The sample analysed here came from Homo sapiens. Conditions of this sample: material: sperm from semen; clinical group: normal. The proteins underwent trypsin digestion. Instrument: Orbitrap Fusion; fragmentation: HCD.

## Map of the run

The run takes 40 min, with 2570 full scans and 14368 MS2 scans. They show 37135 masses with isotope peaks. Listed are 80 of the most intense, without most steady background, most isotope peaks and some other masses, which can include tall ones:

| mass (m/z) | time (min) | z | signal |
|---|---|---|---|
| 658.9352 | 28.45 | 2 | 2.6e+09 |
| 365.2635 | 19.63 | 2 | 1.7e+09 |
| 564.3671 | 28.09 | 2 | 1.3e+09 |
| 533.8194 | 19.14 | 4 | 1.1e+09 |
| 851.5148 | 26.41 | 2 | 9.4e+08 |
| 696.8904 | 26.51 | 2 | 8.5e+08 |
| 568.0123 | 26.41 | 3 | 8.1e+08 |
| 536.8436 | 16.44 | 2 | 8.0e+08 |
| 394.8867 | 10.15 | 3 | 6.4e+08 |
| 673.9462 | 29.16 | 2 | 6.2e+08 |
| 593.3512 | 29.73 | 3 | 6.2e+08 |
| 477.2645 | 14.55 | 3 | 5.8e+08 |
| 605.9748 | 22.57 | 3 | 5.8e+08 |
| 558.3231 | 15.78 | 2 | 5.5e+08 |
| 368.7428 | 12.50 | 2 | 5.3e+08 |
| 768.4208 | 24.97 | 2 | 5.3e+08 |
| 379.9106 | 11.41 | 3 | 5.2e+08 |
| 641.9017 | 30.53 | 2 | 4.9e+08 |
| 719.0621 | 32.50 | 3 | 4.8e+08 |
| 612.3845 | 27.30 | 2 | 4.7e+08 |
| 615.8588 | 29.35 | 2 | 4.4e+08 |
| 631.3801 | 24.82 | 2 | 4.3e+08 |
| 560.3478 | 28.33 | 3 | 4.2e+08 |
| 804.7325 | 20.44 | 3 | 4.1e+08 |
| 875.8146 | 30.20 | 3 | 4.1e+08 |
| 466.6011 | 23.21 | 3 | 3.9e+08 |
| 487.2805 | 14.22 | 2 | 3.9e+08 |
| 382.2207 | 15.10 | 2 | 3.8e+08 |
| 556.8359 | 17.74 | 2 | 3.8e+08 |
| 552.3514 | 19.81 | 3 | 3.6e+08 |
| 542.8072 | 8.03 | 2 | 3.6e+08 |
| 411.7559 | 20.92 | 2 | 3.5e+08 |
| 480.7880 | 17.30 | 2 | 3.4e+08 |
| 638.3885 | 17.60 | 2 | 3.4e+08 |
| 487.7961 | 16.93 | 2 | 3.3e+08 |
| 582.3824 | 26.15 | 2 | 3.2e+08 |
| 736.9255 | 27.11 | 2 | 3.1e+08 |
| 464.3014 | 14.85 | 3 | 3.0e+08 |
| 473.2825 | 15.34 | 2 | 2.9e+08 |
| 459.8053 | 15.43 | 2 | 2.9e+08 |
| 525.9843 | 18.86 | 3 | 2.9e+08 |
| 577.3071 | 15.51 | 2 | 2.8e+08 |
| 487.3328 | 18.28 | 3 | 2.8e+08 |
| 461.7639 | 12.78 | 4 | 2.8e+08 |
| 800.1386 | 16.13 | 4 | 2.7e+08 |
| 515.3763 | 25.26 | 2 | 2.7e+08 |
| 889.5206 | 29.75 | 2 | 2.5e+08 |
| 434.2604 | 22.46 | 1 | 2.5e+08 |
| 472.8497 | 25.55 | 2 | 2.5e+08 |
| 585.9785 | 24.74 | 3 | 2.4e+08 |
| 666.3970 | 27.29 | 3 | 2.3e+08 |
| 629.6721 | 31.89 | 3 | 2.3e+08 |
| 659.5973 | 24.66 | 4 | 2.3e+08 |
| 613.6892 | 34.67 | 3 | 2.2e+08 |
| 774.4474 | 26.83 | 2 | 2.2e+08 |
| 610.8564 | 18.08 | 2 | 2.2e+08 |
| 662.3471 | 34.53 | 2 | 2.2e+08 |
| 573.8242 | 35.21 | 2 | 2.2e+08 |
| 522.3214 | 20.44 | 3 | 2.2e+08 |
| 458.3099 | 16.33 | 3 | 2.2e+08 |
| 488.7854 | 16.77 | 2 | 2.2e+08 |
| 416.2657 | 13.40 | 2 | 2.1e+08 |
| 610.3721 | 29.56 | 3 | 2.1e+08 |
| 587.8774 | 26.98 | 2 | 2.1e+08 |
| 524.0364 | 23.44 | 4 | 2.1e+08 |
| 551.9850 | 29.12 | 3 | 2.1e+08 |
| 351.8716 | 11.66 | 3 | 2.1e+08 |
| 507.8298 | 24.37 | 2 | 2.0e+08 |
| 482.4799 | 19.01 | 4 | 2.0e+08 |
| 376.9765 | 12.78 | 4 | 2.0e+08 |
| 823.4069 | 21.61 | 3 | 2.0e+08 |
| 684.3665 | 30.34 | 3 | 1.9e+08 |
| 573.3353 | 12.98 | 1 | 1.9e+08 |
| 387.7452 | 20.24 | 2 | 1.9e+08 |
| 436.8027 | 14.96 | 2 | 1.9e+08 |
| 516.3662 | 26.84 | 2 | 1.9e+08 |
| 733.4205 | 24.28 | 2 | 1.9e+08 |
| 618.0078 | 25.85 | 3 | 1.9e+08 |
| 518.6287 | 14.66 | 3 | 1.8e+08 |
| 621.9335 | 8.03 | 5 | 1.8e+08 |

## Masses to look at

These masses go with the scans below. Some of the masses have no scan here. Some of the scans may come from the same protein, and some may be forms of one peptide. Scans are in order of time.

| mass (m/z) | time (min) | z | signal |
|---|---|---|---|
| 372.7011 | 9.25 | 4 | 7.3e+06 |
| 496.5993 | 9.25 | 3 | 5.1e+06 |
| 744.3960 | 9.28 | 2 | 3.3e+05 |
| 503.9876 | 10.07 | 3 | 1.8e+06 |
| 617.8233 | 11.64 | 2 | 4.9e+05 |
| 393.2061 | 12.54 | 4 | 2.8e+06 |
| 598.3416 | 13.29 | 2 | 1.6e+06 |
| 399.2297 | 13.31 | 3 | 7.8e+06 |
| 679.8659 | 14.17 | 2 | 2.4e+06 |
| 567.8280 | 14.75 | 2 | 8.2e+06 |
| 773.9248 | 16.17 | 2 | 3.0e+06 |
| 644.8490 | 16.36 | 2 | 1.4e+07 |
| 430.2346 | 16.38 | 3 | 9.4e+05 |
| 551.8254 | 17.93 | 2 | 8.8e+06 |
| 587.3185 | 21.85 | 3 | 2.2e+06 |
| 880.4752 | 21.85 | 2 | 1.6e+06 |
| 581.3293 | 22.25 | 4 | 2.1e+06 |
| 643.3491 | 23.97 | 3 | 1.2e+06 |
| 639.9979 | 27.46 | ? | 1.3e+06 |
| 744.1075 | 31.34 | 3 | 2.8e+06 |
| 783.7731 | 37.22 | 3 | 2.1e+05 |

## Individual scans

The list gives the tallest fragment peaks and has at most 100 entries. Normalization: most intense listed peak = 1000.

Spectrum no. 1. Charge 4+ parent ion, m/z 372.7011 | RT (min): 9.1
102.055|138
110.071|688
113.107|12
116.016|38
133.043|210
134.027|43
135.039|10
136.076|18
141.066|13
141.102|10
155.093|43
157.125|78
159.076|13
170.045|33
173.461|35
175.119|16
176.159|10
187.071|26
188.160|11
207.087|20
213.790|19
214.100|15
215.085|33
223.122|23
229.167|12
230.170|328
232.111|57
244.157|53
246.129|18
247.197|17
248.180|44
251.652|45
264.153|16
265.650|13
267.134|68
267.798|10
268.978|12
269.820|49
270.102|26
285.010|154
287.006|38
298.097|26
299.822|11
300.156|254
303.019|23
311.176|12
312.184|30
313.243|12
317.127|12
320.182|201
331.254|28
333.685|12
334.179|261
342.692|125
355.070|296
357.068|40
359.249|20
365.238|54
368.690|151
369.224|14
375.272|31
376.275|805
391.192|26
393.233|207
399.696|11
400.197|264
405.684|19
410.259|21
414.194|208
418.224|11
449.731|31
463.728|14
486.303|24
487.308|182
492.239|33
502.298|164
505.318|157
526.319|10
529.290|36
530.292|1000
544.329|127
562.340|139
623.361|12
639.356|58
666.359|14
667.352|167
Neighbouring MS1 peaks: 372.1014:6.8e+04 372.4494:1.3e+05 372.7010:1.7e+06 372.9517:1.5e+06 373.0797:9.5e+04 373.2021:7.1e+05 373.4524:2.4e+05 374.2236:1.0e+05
Potential peptides:
1. (tmt)-YHHC(cam)VGEK(tmt) (99%)
Ions assigned: 102.06 = E immonium | 110.07 = H immonium | 133.04 = C(cam) immonium | 136.08 = Y immonium | 159.08 = int GE-CO | 187.07 = int GE | 223.12 = b3+++ | 230.17 = intact tag | 244.16 = y2-H2O++ | 265.65 = b2++ | 270.10 = int HC(cam)-CO | 298.10 = int HC(cam) | 317.13 = int C(cam)VG | 334.18 = b3++ | 359.25 = y1-NH3 | 365.24 = a1 | 376.28 = y1 | 393.23 = b1 | 414.19 = b4++ | 463.73 = b5++ | 487.31 = y2-H2O | 492.24 = b6++ | 502.30 = a2 | 505.32 = y2 | 530.29 = b2 | 544.33 = y3-H2O | 562.34 = y3 | 639.36 = a3 | 667.35 = b3

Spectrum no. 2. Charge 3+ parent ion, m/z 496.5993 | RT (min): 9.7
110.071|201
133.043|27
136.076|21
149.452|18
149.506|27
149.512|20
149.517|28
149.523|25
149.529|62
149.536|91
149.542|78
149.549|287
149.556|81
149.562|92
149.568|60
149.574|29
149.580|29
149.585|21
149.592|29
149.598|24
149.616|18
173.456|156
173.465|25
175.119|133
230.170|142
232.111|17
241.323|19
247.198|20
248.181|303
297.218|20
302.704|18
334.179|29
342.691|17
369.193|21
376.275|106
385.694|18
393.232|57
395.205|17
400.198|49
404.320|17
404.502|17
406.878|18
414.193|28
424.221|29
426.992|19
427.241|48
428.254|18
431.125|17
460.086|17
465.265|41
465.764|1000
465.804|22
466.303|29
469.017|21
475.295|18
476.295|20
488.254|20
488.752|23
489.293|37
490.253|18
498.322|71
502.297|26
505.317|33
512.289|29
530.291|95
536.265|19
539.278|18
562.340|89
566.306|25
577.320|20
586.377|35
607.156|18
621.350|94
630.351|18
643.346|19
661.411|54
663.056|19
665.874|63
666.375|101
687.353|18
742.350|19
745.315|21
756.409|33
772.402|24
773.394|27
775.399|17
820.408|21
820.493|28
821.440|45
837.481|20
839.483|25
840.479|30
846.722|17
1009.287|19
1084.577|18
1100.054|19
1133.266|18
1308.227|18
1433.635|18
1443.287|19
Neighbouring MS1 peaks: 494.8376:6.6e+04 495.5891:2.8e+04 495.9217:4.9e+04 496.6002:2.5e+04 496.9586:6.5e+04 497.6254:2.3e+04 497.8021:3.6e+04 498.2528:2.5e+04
Same neutral mass as scan 1, at another charge. The peaks in common include that scan's b1, b2, b3++, b4++, y1, y2 and y3.
Potential peptides:
1. (tmt)-YHHC(cam)VGEK(tmt) (99%)
Ions assigned: 110.07 = H immonium | 133.04 = C(cam) immonium | 136.08 = Y immonium | 230.17 = intact tag | 334.18 = b3++ | 376.28 = y1 | 393.23 = b1 | 414.19 = b4++ | 502.30 = a2 | 505.32 = y2 | 530.29 = b2 | 539.28 = y7-H2O++ | 562.34 = y3 | 661.41 = y4 | 821.44 = y5

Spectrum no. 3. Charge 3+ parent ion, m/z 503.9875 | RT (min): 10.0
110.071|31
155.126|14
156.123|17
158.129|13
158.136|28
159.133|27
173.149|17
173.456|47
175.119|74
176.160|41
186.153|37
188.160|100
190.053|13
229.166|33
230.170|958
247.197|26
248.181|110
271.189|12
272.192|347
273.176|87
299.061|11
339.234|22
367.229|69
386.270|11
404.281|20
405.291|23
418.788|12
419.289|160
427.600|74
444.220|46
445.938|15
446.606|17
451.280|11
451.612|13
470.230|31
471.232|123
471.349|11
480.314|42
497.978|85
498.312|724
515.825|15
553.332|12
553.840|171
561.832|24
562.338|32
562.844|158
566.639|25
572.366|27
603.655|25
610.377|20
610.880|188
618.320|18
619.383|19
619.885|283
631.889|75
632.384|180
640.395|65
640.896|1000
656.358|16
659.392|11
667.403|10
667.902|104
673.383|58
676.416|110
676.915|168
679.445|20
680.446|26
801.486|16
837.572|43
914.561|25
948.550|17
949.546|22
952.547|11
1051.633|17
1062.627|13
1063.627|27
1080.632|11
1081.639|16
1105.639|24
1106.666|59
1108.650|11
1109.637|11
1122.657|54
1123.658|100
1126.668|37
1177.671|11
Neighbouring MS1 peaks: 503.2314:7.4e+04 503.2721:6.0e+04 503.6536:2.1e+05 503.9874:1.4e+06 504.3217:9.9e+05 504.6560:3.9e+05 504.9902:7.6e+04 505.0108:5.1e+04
Potential peptides: no peptide assigned

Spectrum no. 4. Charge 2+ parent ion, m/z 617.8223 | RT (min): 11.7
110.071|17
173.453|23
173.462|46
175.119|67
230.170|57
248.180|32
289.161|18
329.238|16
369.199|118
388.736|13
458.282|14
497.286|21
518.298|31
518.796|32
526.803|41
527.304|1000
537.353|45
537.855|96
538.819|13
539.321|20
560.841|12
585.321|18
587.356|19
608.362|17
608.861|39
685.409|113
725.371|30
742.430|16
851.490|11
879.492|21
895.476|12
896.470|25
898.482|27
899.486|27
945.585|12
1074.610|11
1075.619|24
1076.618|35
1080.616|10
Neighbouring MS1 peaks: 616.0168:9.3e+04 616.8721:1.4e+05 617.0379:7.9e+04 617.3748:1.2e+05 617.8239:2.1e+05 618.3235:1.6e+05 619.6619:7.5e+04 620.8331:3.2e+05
Potential peptides: no peptide assigned

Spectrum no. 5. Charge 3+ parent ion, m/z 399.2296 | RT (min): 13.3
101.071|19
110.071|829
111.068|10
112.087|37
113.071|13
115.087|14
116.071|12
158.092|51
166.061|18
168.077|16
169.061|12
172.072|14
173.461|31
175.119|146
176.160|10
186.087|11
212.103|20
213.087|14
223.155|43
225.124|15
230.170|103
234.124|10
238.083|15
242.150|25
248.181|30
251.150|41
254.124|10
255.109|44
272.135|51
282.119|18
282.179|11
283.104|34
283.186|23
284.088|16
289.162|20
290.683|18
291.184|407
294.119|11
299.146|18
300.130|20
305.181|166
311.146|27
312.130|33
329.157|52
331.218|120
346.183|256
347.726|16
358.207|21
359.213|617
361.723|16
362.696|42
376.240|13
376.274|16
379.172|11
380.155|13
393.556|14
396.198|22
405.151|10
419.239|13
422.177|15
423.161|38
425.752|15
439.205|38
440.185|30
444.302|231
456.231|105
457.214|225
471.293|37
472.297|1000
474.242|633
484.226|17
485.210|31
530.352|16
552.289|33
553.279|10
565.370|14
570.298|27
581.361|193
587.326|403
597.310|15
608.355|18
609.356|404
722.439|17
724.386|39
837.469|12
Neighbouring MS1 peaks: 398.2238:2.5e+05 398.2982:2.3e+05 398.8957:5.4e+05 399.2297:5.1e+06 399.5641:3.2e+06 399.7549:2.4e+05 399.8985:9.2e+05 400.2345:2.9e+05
Potential peptides:
1. (tmt)-ELHIQGNR (99%)
Ions assigned: 101.07 = Q immonium | 110.07 = H immonium | 112.09 = R-NH3 immonium | 158.09 = y1-NH3 | 172.07 = int GN | 175.12 = y1 | 186.09 = int QG | 223.16 = int LH-CO | 230.17 = intact tag | 242.15 = int IQ | 251.15 = int LH | 272.14 = y2-NH3 | 289.16 = y2 | 300.13 = int QGN | 305.18 = b3++ | 329.16 = y3-NH3 | 331.22 = a1 | 346.18 = y3 | 359.21 = b1 | 361.72 = b4++ | 362.70 = y6++ | 393.56 = prec-NH3+++ | 419.24 = y7++ | 425.75 = b5++ | 444.30 = a2 | 456.23 = y4-H2O | 457.21 = y4-NH3 | 472.30 = b2 | 474.24 = y4 | 570.30 = y5-NH3 | 581.36 = a3 | 587.33 = y5 | 609.36 = b3 | 722.44 = b4 | 724.39 = y6 | 837.47 = y7

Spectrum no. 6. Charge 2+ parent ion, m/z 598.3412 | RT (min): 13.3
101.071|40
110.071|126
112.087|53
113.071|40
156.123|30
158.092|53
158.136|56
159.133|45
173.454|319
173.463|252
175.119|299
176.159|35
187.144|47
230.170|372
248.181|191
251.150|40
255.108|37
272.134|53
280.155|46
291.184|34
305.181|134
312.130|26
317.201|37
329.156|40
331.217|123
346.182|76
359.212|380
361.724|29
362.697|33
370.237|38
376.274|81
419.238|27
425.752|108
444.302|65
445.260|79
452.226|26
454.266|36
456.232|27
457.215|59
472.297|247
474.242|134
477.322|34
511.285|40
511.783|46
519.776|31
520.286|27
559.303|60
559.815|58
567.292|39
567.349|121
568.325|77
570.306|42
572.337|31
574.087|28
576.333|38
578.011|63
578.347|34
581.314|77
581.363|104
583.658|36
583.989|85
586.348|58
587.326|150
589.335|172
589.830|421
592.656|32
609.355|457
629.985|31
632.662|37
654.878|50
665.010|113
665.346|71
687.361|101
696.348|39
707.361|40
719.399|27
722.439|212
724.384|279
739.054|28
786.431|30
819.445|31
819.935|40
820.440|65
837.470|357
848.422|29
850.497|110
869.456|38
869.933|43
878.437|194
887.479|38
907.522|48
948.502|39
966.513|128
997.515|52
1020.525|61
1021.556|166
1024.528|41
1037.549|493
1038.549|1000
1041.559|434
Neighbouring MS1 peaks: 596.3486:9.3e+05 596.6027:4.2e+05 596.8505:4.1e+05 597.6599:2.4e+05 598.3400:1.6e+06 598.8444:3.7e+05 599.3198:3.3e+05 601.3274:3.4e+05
The same neutral mass as scan 5, in a different charge state and at about the same time. Recurring here: scan 5's y1, y3, y4, y5, y6, y6++, y7 and y7++.
Potential peptides:
1. (tmt)-ELHIQGNR (99%)
Ions assigned: 101.07 = Q immonium | 110.07 = H immonium | 112.09 = R-NH3 immonium | 158.09 = y1-NH3 | 175.12 = y1 | 230.17 = intact tag | 251.15 = int LH | 272.13 = y2-NH3 | 329.16 = y3-NH3 | 331.22 = a1 | 346.18 = y3 | 359.21 = b1 | 361.72 = b4++ | 362.70 = y6++ | 419.24 = y7++ | 425.75 = b5++ | 444.30 = a2 | 445.26 = b6-H2O++ | 454.27 = b6++ | 456.23 = y4-H2O | 457.22 = y4-NH3 | 472.30 = b2 | 474.24 = y4 | 511.29 = b7++ | 511.78 = b7++ isotope | 581.36 = a3 | 587.33 = y5 | 589.34 = prec-H2O++ | 589.83 = prec-NH3++ | 609.36 = b3 | 707.36 = y6-NH3 | 722.44 = b4 | 724.38 = y6 | 820.44 = y7-NH3 | 837.47 = y7 | 850.50 = b5 | 907.52 = b6 | 1021.56 = b7

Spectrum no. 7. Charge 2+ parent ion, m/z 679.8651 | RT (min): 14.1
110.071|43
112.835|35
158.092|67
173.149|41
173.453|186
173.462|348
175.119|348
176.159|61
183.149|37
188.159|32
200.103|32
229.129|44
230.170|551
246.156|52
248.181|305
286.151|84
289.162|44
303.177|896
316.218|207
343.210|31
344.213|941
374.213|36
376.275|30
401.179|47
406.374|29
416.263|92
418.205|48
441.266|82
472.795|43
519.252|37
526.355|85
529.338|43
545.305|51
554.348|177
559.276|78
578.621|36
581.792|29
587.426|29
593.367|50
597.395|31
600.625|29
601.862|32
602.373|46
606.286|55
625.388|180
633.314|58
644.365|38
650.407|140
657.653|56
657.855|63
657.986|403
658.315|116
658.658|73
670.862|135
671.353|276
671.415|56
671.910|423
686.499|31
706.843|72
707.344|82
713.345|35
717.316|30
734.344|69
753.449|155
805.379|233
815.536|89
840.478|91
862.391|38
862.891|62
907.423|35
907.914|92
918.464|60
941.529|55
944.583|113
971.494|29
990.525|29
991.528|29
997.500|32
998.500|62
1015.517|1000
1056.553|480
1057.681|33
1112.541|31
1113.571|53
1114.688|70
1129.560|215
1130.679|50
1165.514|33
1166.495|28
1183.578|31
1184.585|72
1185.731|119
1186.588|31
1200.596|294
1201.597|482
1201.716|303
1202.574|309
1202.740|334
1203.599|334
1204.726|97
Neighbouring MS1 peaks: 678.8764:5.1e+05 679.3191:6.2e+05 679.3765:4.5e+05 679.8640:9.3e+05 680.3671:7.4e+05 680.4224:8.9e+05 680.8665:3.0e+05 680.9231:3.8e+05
Potential peptides:
1. (tmt)-NPIAQSTDGAR (99%)
Ions assigned: 158.09 = y1-NH3 | 175.12 = y1 | 200.10 = int AQ | 229.13 = y2-NH3 | 230.17 = intact tag | 246.16 = y2 | 286.15 = y3-NH3 | 303.18 = y3 | 316.22 = a1 | 344.21 = b1 | 401.18 = y4-NH3 | 418.21 = y4 | 441.27 = b2 | 519.25 = y5 | 526.36 = a3 | 554.35 = b3 | 597.40 = a4 | 606.29 = y6 | 625.39 = b4 | 670.86 = prec-H2O++ | 671.35 = prec-NH3++ | 717.32 = y7-NH3 | 734.34 = y7 | 753.45 = b5 | 805.38 = y8 | 840.48 = b6 | 918.46 = y9 | 941.53 = b7 | 997.50 = y10-H2O | 1015.52 = y10 | 1056.55 = b8 | 1113.57 = b9

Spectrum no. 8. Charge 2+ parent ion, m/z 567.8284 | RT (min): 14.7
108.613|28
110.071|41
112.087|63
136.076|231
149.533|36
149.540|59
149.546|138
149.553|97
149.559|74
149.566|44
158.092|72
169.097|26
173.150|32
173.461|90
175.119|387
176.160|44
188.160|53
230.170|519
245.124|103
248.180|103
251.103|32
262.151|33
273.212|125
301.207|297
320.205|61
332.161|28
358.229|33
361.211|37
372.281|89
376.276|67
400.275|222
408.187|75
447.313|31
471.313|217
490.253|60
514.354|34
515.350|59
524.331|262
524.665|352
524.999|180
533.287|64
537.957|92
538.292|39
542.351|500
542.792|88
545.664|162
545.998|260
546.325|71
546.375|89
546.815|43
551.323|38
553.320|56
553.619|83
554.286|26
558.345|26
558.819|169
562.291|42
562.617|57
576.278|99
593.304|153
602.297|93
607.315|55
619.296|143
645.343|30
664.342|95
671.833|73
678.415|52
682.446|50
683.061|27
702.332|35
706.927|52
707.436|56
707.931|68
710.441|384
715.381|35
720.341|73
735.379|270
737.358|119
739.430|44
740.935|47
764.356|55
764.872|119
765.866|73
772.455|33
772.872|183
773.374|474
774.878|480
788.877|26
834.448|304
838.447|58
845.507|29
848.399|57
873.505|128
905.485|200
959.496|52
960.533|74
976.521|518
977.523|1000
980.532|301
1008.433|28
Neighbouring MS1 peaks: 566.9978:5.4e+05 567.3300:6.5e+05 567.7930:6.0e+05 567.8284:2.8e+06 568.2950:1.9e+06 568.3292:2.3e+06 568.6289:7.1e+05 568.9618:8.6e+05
Potential peptides: unassigned

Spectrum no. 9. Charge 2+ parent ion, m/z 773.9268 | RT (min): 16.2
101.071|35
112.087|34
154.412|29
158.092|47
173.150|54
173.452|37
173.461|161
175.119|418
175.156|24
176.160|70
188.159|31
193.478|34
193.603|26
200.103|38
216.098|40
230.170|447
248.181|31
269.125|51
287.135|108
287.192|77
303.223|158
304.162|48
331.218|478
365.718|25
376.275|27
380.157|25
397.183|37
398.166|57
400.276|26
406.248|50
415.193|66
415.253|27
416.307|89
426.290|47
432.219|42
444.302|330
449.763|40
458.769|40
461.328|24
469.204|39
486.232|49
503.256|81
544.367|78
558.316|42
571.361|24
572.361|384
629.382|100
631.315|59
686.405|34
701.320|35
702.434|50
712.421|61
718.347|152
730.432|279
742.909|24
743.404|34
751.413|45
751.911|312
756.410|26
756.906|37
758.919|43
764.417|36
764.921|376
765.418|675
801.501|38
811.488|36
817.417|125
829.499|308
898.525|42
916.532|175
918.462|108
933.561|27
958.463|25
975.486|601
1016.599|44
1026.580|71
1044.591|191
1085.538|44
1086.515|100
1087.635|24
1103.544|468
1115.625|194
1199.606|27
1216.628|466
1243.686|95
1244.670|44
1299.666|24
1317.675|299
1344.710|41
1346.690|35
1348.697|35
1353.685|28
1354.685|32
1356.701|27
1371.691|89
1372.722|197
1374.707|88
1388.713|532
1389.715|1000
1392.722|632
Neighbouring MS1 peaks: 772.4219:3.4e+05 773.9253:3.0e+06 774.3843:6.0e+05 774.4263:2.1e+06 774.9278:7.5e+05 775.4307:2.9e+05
Potential peptides:
1. (tmt)-TLQGTVSQAQER (99%)
Ions assigned: 101.07 = Q immonium | 112.09 = R-NH3 immonium | 158.09 = y1-NH3 | 175.12 = y1 | 200.10 = int QA | 216.10 = int SQ | 230.17 = intact tag | 287.14 = y2-NH3 | 303.22 = a1 | 304.16 = y2 | 331.22 = b1 | 415.19 = y3-NH3 | 416.31 = a2 | 426.29 = b2-H2O | 432.22 = y3 | 444.30 = b2 | 486.23 = y4-NH3 | 503.26 = y4 | 544.37 = a3 | 572.36 = b3 | 629.38 = b4 | 631.32 = y5 | 701.32 = y6-NH3 | 702.43 = a5 | 712.42 = b5-H2O | 718.35 = y6 | 730.43 = b5 | 764.92 = prec-H2O++ | 765.42 = prec-H2O++ isotope | 801.50 = a6 | 811.49 = b6-H2O | 817.42 = y7 | 829.50 = b6 | 898.53 = b7-H2O | 916.53 = b7 | 918.46 = y8 | 958.46 = y9-NH3 | 975.49 = y9 | 1016.60 = a8 | 1026.58 = b8-H2O | 1044.59 = b8 | 1085.54 = y10-H2O | 1086.52 = y10-NH3 | 1087.64 = a9 | 1103.54 = y10 | 1115.63 = b9 | 1199.61 = y11-NH3 | 1216.63 = y11 | 1243.69 = b10 | 1372.72 = b11

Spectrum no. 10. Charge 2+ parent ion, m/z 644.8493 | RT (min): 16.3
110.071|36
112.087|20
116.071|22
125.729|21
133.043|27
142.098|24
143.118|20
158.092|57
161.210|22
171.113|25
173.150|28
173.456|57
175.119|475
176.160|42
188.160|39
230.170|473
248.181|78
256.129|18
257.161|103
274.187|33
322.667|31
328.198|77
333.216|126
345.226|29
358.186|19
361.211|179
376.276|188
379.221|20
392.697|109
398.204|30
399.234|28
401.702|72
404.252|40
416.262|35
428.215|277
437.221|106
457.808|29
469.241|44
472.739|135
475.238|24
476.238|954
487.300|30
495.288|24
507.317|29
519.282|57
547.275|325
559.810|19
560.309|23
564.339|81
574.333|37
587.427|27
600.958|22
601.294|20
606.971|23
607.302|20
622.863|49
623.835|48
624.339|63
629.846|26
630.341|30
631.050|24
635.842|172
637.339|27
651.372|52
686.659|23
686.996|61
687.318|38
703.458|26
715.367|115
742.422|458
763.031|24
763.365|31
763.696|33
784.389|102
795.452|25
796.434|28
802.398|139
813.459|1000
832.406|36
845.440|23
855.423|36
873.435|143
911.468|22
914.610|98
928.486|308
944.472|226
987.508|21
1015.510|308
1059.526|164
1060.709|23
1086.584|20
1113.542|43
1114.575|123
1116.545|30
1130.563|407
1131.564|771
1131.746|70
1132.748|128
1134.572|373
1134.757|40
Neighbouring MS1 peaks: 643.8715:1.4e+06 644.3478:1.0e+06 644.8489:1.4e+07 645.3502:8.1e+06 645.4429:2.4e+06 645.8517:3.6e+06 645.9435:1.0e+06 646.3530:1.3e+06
Potential peptides:
1. (tmt)-MDAPASAAAVR (99%)
Ions assigned: 112.09 = R-NH3 immonium | 143.12 = int AV-CO | 158.09 = y1-NH3 | 171.11 = int AV | 175.12 = y1 | 230.17 = intact tag | 256.13 = int PAS | 257.16 = y2-NH3 | 274.19 = y2 | 328.20 = y3-NH3 | 333.22 = a1 | 345.23 = y3 | 361.21 = b1 | 398.20 = int PASAA | 399.23 = y4-NH3 | 416.26 = y4 | 469.24 = int PASAAA | 476.24 = b2 | 487.30 = y5 | 519.28 = a3 | 547.28 = b3 | 574.33 = y6 | 635.84 = prec-H2O++ | 715.37 = b5 | 742.42 = y8 | 784.39 = b6-H2O | 795.45 = y9-H2O | 796.43 = y9-NH3 | 802.40 = b6 | 813.46 = y9 | 845.44 = a7 | 855.42 = b7-H2O | 873.44 = b7 | 911.47 = y10-NH3 | 928.49 = y10 | 944.47 = b8 | 987.51 = a9 | 1015.51 = b9 | 1086.58 = a10 | 1114.58 = b10

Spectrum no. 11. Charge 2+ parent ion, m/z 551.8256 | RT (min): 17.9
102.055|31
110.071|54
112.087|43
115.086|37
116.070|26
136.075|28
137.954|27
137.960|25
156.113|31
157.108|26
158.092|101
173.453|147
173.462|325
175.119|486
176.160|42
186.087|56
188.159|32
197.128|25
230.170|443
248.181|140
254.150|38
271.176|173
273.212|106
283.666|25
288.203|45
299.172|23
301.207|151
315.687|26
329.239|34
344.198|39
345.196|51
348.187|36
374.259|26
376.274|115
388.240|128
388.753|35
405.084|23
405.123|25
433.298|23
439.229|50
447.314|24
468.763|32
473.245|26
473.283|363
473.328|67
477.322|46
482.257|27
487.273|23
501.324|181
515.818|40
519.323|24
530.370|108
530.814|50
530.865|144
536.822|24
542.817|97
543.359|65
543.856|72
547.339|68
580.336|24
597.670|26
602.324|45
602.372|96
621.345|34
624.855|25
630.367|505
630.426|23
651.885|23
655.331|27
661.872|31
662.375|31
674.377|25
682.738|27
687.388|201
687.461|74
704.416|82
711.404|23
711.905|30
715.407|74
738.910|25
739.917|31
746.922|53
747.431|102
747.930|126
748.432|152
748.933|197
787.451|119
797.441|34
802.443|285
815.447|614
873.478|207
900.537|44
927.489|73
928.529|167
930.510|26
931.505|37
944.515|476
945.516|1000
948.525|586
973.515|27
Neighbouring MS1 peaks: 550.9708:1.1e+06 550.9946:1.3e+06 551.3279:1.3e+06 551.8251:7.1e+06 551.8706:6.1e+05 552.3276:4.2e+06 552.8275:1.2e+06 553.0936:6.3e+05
Potential peptides:
1. (tmt)-ASLEGQLR (99%)
Ions assigned: 102.06 = E immonium | 112.09 = R-NH3 immonium | 157.11 = y1-H2O | 158.09 = y1-NH3 | 175.12 = y1 | 230.17 = intact tag | 271.18 = y2-NH3 | 273.21 = a1 | 288.20 = y2 | 299.17 = int GQL | 301.21 = b1 | 388.24 = b2 | 473.28 = y4 | 473.33 = a3 | 501.32 = b3 | 542.82 = prec-H2O++ | 602.32 = y5 | 602.37 = a4 | 630.37 = b4 | 687.39 = b5 | 715.41 = y6 | 787.45 = a6 | 797.44 = b6-H2O | 802.44 = y7 | 815.45 = b6 | 900.54 = a7 | 928.53 = b7

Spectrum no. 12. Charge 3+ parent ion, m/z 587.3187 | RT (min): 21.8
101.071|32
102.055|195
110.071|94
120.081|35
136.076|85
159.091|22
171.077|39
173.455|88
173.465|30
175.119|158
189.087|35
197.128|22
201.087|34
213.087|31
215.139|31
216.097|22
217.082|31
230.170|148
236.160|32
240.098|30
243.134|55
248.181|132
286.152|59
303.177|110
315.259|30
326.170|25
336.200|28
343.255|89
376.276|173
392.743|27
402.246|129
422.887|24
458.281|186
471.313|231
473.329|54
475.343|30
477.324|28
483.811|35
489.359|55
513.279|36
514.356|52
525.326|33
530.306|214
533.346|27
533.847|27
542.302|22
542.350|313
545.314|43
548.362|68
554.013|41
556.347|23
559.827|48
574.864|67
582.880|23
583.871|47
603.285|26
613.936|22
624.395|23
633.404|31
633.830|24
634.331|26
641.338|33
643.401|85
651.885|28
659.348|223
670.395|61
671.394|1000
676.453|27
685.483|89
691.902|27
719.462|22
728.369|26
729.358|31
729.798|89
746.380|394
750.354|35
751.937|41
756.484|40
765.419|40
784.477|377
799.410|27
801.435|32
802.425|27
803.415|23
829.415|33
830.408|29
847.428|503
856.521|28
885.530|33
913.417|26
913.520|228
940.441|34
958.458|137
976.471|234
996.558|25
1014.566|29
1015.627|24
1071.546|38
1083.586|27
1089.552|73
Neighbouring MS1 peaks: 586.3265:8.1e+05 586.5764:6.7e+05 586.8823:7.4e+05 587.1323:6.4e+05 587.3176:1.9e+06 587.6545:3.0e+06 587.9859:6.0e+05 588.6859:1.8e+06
Potential peptides:
1. (tmt)-LQAELETSEQVQR (99%)
Ions assigned: 101.07 = Q immonium | 102.06 = E immonium | 171.08 = int TS-H2O | 175.12 = y1 | 189.09 = int TS | 201.09 = int AE | 215.14 = int EL-CO | 217.08 = int SE | 230.17 = intact tag | 243.13 = int EL | 286.15 = y2-NH3 | 303.18 = y2 | 315.26 = a1 | 343.26 = b1 | 402.25 = y3 | 471.31 = b2 | 513.28 = y4-NH3 | 514.36 = a3 | 525.33 = b3-NH3 | 530.31 = y4 | 542.35 = b3 | 641.34 = y5-H2O | 643.40 = a4 | 659.35 = y5 | 671.39 = b4 | 728.37 = y6-H2O | 729.36 = y6-NH3 | 746.38 = y6 | 756.48 = a5 | 784.48 = b5 | 829.42 = y7-H2O | 830.41 = y7-NH3 | 847.43 = y7 | 885.53 = a6 | 913.52 = b6 | 958.46 = y8-H2O | 976.47 = y8 | 996.56 = b7-H2O | 1014.57 = b7 | 1071.55 = y9-H2O | 1083.59 = b8-H2O | 1089.55 = y9

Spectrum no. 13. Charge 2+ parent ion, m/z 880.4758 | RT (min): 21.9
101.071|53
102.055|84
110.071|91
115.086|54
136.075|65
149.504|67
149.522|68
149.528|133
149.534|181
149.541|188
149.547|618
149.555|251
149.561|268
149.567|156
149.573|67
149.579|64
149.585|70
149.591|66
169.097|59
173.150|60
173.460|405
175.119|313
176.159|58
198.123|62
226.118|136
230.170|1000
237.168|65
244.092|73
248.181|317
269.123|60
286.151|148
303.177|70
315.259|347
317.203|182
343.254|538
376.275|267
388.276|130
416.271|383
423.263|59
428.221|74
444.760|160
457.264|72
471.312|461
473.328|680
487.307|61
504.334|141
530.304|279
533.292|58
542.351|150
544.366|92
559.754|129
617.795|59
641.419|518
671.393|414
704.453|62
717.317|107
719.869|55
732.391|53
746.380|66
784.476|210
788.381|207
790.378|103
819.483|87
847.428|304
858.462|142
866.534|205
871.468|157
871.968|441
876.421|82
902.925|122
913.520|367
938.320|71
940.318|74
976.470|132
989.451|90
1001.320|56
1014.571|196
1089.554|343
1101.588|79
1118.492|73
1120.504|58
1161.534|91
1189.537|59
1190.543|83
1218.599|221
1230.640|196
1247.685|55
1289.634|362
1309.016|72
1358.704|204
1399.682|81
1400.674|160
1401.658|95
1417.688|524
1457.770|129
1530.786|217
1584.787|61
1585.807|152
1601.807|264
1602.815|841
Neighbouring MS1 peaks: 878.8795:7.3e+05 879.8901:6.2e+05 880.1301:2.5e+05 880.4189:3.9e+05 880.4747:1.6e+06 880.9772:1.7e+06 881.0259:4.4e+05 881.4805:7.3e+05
Same neutral mass as scan 12, at another charge and at about the same time. Shared peaks include scan 12's b7, y1, y2, y4, y6, y7, y8 and y9.
Potential peptides:
1. (tmt)-LQAELETSEQVQR (99%)
Ions assigned: 101.07 = Q immonium | 102.06 = E immonium | 175.12 = y1 | 230.17 = intact tag | 286.15 = y2-NH3 | 303.18 = y2 | 315.26 = a1 | 343.25 = b1 | 471.31 = b2 | 530.30 = y4 | 542.35 = b3 | 671.39 = b4 | 746.38 = y6 | 784.48 = b5 | 847.43 = y7 | 871.47 = prec-H2O++ | 871.97 = prec-NH3++ | 913.52 = b6 | 976.47 = y8 | 1014.57 = b7 | 1089.55 = y9 | 1218.60 = y10 | 1230.64 = b9 | 1289.63 = y11 | 1358.70 = b10 | 1399.68 = y12-H2O | 1400.67 = y12-NH3 | 1417.69 = y12 | 1457.77 = b11

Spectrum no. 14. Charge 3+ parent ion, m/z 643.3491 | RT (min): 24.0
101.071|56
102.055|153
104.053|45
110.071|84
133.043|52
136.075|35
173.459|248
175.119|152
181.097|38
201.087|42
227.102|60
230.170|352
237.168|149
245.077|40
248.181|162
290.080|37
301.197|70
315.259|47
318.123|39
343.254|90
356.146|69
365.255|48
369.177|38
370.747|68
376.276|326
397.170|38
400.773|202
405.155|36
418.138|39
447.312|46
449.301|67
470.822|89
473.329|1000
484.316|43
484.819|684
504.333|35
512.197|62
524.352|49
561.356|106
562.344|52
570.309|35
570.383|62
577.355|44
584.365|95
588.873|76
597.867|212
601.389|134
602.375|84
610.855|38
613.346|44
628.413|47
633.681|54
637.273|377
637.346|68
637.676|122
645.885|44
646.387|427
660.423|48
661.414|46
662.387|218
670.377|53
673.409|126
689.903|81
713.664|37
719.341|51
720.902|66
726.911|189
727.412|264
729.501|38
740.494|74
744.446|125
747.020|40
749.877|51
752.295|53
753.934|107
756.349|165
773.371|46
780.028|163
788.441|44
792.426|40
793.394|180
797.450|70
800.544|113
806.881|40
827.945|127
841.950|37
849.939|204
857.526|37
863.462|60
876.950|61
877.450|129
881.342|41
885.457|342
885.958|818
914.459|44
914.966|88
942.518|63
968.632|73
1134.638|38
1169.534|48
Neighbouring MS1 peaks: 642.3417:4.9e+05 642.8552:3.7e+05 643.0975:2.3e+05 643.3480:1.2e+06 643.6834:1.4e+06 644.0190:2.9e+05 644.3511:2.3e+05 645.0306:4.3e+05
Potential peptides:
1. (tmt)-LSFLK(tmt)EDSQSC(cam)R (99%)
Ions assigned: 101.07 = Q immonium | 102.06 = E immonium | 133.04 = C(cam) immonium | 175.12 = y1 | 230.17 = intact tag | 315.26 = a1 | 318.12 = y2-NH3 | 343.25 = b1 | 405.16 = y3-NH3 | 524.35 = b5++ | 577.36 = b3 | 588.87 = b6++ | 637.27 = y5 | 637.35 = prec-H2O+++ | 637.68 = prec-NH3+++ | 646.39 = b7++ | 689.90 = b8++ | 749.88 = y10++ | 752.30 = y6 | 753.93 = b9++ | 788.44 = b10-H2O++ | 793.39 = y11++ | 797.45 = b10++ | 881.34 = y7

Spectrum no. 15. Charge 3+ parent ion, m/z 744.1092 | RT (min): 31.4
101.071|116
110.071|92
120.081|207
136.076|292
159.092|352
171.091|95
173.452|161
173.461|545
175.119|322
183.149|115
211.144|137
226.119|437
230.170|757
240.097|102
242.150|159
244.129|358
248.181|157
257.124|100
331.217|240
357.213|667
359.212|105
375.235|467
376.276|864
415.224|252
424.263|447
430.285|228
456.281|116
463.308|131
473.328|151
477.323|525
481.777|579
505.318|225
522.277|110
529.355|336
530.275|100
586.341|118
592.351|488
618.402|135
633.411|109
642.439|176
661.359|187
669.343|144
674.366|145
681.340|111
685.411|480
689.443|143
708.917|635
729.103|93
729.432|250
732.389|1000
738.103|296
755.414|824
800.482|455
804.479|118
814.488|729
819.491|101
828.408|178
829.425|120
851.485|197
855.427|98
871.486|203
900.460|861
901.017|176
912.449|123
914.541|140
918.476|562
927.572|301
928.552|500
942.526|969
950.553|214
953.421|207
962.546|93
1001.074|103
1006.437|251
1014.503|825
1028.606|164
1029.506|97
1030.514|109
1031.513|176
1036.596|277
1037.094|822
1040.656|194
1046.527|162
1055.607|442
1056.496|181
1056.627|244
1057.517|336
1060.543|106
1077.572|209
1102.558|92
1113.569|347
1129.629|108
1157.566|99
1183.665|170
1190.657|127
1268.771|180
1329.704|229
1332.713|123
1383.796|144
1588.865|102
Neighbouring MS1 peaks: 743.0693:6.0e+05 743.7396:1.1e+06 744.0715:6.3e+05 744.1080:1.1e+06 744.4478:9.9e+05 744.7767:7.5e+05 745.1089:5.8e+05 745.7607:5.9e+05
Potential peptides:
1. (tmt)-TVVLGDLLIDDK(tmt)DTVR (99%)
Ions assigned: 175.12 = y1 | 230.17 = intact tag | 331.22 = b1 | 375.24 = y3 | 424.26 = y5++ | 430.29 = b2 | 481.78 = y6++ | 529.36 = b3 | 642.44 = b4 | 708.92 = y10++ | 738.10 = prec-H2O+++ | 814.49 = b6 | 851.49 = y13++ | 901.02 = y14++ | 927.57 = b7 | 928.55 = b13++ | 950.55 = y15++ | 962.55 = y6 | 1028.61 = b15++ | 1040.66 = b8 | 1060.54 = y7-NH3 | 1077.57 = y7 | 1190.66 = y8 | 1268.77 = b10 | 1383.80 = b11 | 1588.87 = y12

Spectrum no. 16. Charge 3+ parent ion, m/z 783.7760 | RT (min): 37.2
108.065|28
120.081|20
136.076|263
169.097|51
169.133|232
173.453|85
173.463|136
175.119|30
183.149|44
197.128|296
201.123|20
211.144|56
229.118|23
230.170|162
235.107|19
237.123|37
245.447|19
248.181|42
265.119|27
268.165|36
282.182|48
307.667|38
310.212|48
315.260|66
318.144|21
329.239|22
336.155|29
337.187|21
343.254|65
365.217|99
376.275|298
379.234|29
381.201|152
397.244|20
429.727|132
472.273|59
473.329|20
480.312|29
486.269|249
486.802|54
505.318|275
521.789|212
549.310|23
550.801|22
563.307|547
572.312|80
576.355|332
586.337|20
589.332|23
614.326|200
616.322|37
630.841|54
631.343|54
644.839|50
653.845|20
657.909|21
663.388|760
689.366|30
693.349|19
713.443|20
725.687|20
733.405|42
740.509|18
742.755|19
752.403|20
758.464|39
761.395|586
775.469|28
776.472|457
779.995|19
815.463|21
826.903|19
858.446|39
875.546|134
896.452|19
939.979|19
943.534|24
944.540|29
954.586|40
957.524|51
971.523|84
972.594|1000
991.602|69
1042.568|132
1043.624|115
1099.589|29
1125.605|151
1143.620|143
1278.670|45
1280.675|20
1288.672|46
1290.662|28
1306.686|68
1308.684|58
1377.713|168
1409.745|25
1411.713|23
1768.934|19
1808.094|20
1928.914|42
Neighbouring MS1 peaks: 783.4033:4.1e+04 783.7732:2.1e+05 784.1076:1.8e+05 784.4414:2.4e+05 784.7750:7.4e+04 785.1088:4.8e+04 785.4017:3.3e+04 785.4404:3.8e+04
Potential peptides: none found

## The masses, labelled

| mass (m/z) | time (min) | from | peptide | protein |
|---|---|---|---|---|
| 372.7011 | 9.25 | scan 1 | (tmt)-YHHC(cam)VGEK(tmt) | NT5C |
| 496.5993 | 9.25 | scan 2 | (tmt)-YHHC(cam)VGEK(tmt) | NT5C |
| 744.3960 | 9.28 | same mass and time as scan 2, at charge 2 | (tmt)-YHHC(cam)VGEK(tmt) | NT5C |
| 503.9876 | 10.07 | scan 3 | no label | - |
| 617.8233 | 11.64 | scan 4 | no label | - |
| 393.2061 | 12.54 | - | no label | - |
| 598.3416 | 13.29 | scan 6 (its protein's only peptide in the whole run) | (tmt)-ELHIQGNR | RSU1 (rests on one peptide) |
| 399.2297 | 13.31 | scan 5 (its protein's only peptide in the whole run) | (tmt)-ELHIQGNR | RSU1 (rests on one peptide) |
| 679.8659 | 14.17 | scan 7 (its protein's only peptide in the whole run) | (tmt)-NPIAQSTDGAR | FBXO45 (rests on one peptide) |
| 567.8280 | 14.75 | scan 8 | no label | - |
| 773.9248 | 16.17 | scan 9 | (tmt)-TLQGTVSQAQER | RABEP2 |
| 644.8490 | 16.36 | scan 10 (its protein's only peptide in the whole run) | (tmt)-MDAPASAAAVR | AKR7A2 (rests on one peptide) |
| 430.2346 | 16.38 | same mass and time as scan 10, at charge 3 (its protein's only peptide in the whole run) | (tmt)-MDAPASAAAVR | AKR7A2 (rests on one peptide) |
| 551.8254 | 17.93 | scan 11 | (tmt)-ASLEGQLR | RABEP2 |
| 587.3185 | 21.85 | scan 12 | (tmt)-LQAELETSEQVQR | RABEP2 |
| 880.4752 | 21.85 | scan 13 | (tmt)-LQAELETSEQVQR | RABEP2 |
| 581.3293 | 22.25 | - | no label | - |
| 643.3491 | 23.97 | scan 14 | (tmt)-LSFLK(tmt)EDSQSC(cam)R | MMS19 |
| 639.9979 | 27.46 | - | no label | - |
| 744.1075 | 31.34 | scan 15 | (tmt)-TVVLGDLLIDDK(tmt)DTVR | NT5C |
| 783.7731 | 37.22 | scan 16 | no label | - |

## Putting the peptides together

- Scans 1, 2 and 15: 2 peptides of 5'(3')-deoxyribonucleotidase, cytosolic type (NT5C, Q8TCD5). These scans cover residues 105-112 and 135-150 of its 201 residues.
- Scans 9, 11, 12 and 13: 3 peptides of Rab GTPase-binding effector protein 2 (RABEP2, Q9H5N1). These scans cover residues 347-358, 461-468 and 514-526 of its 569 residues.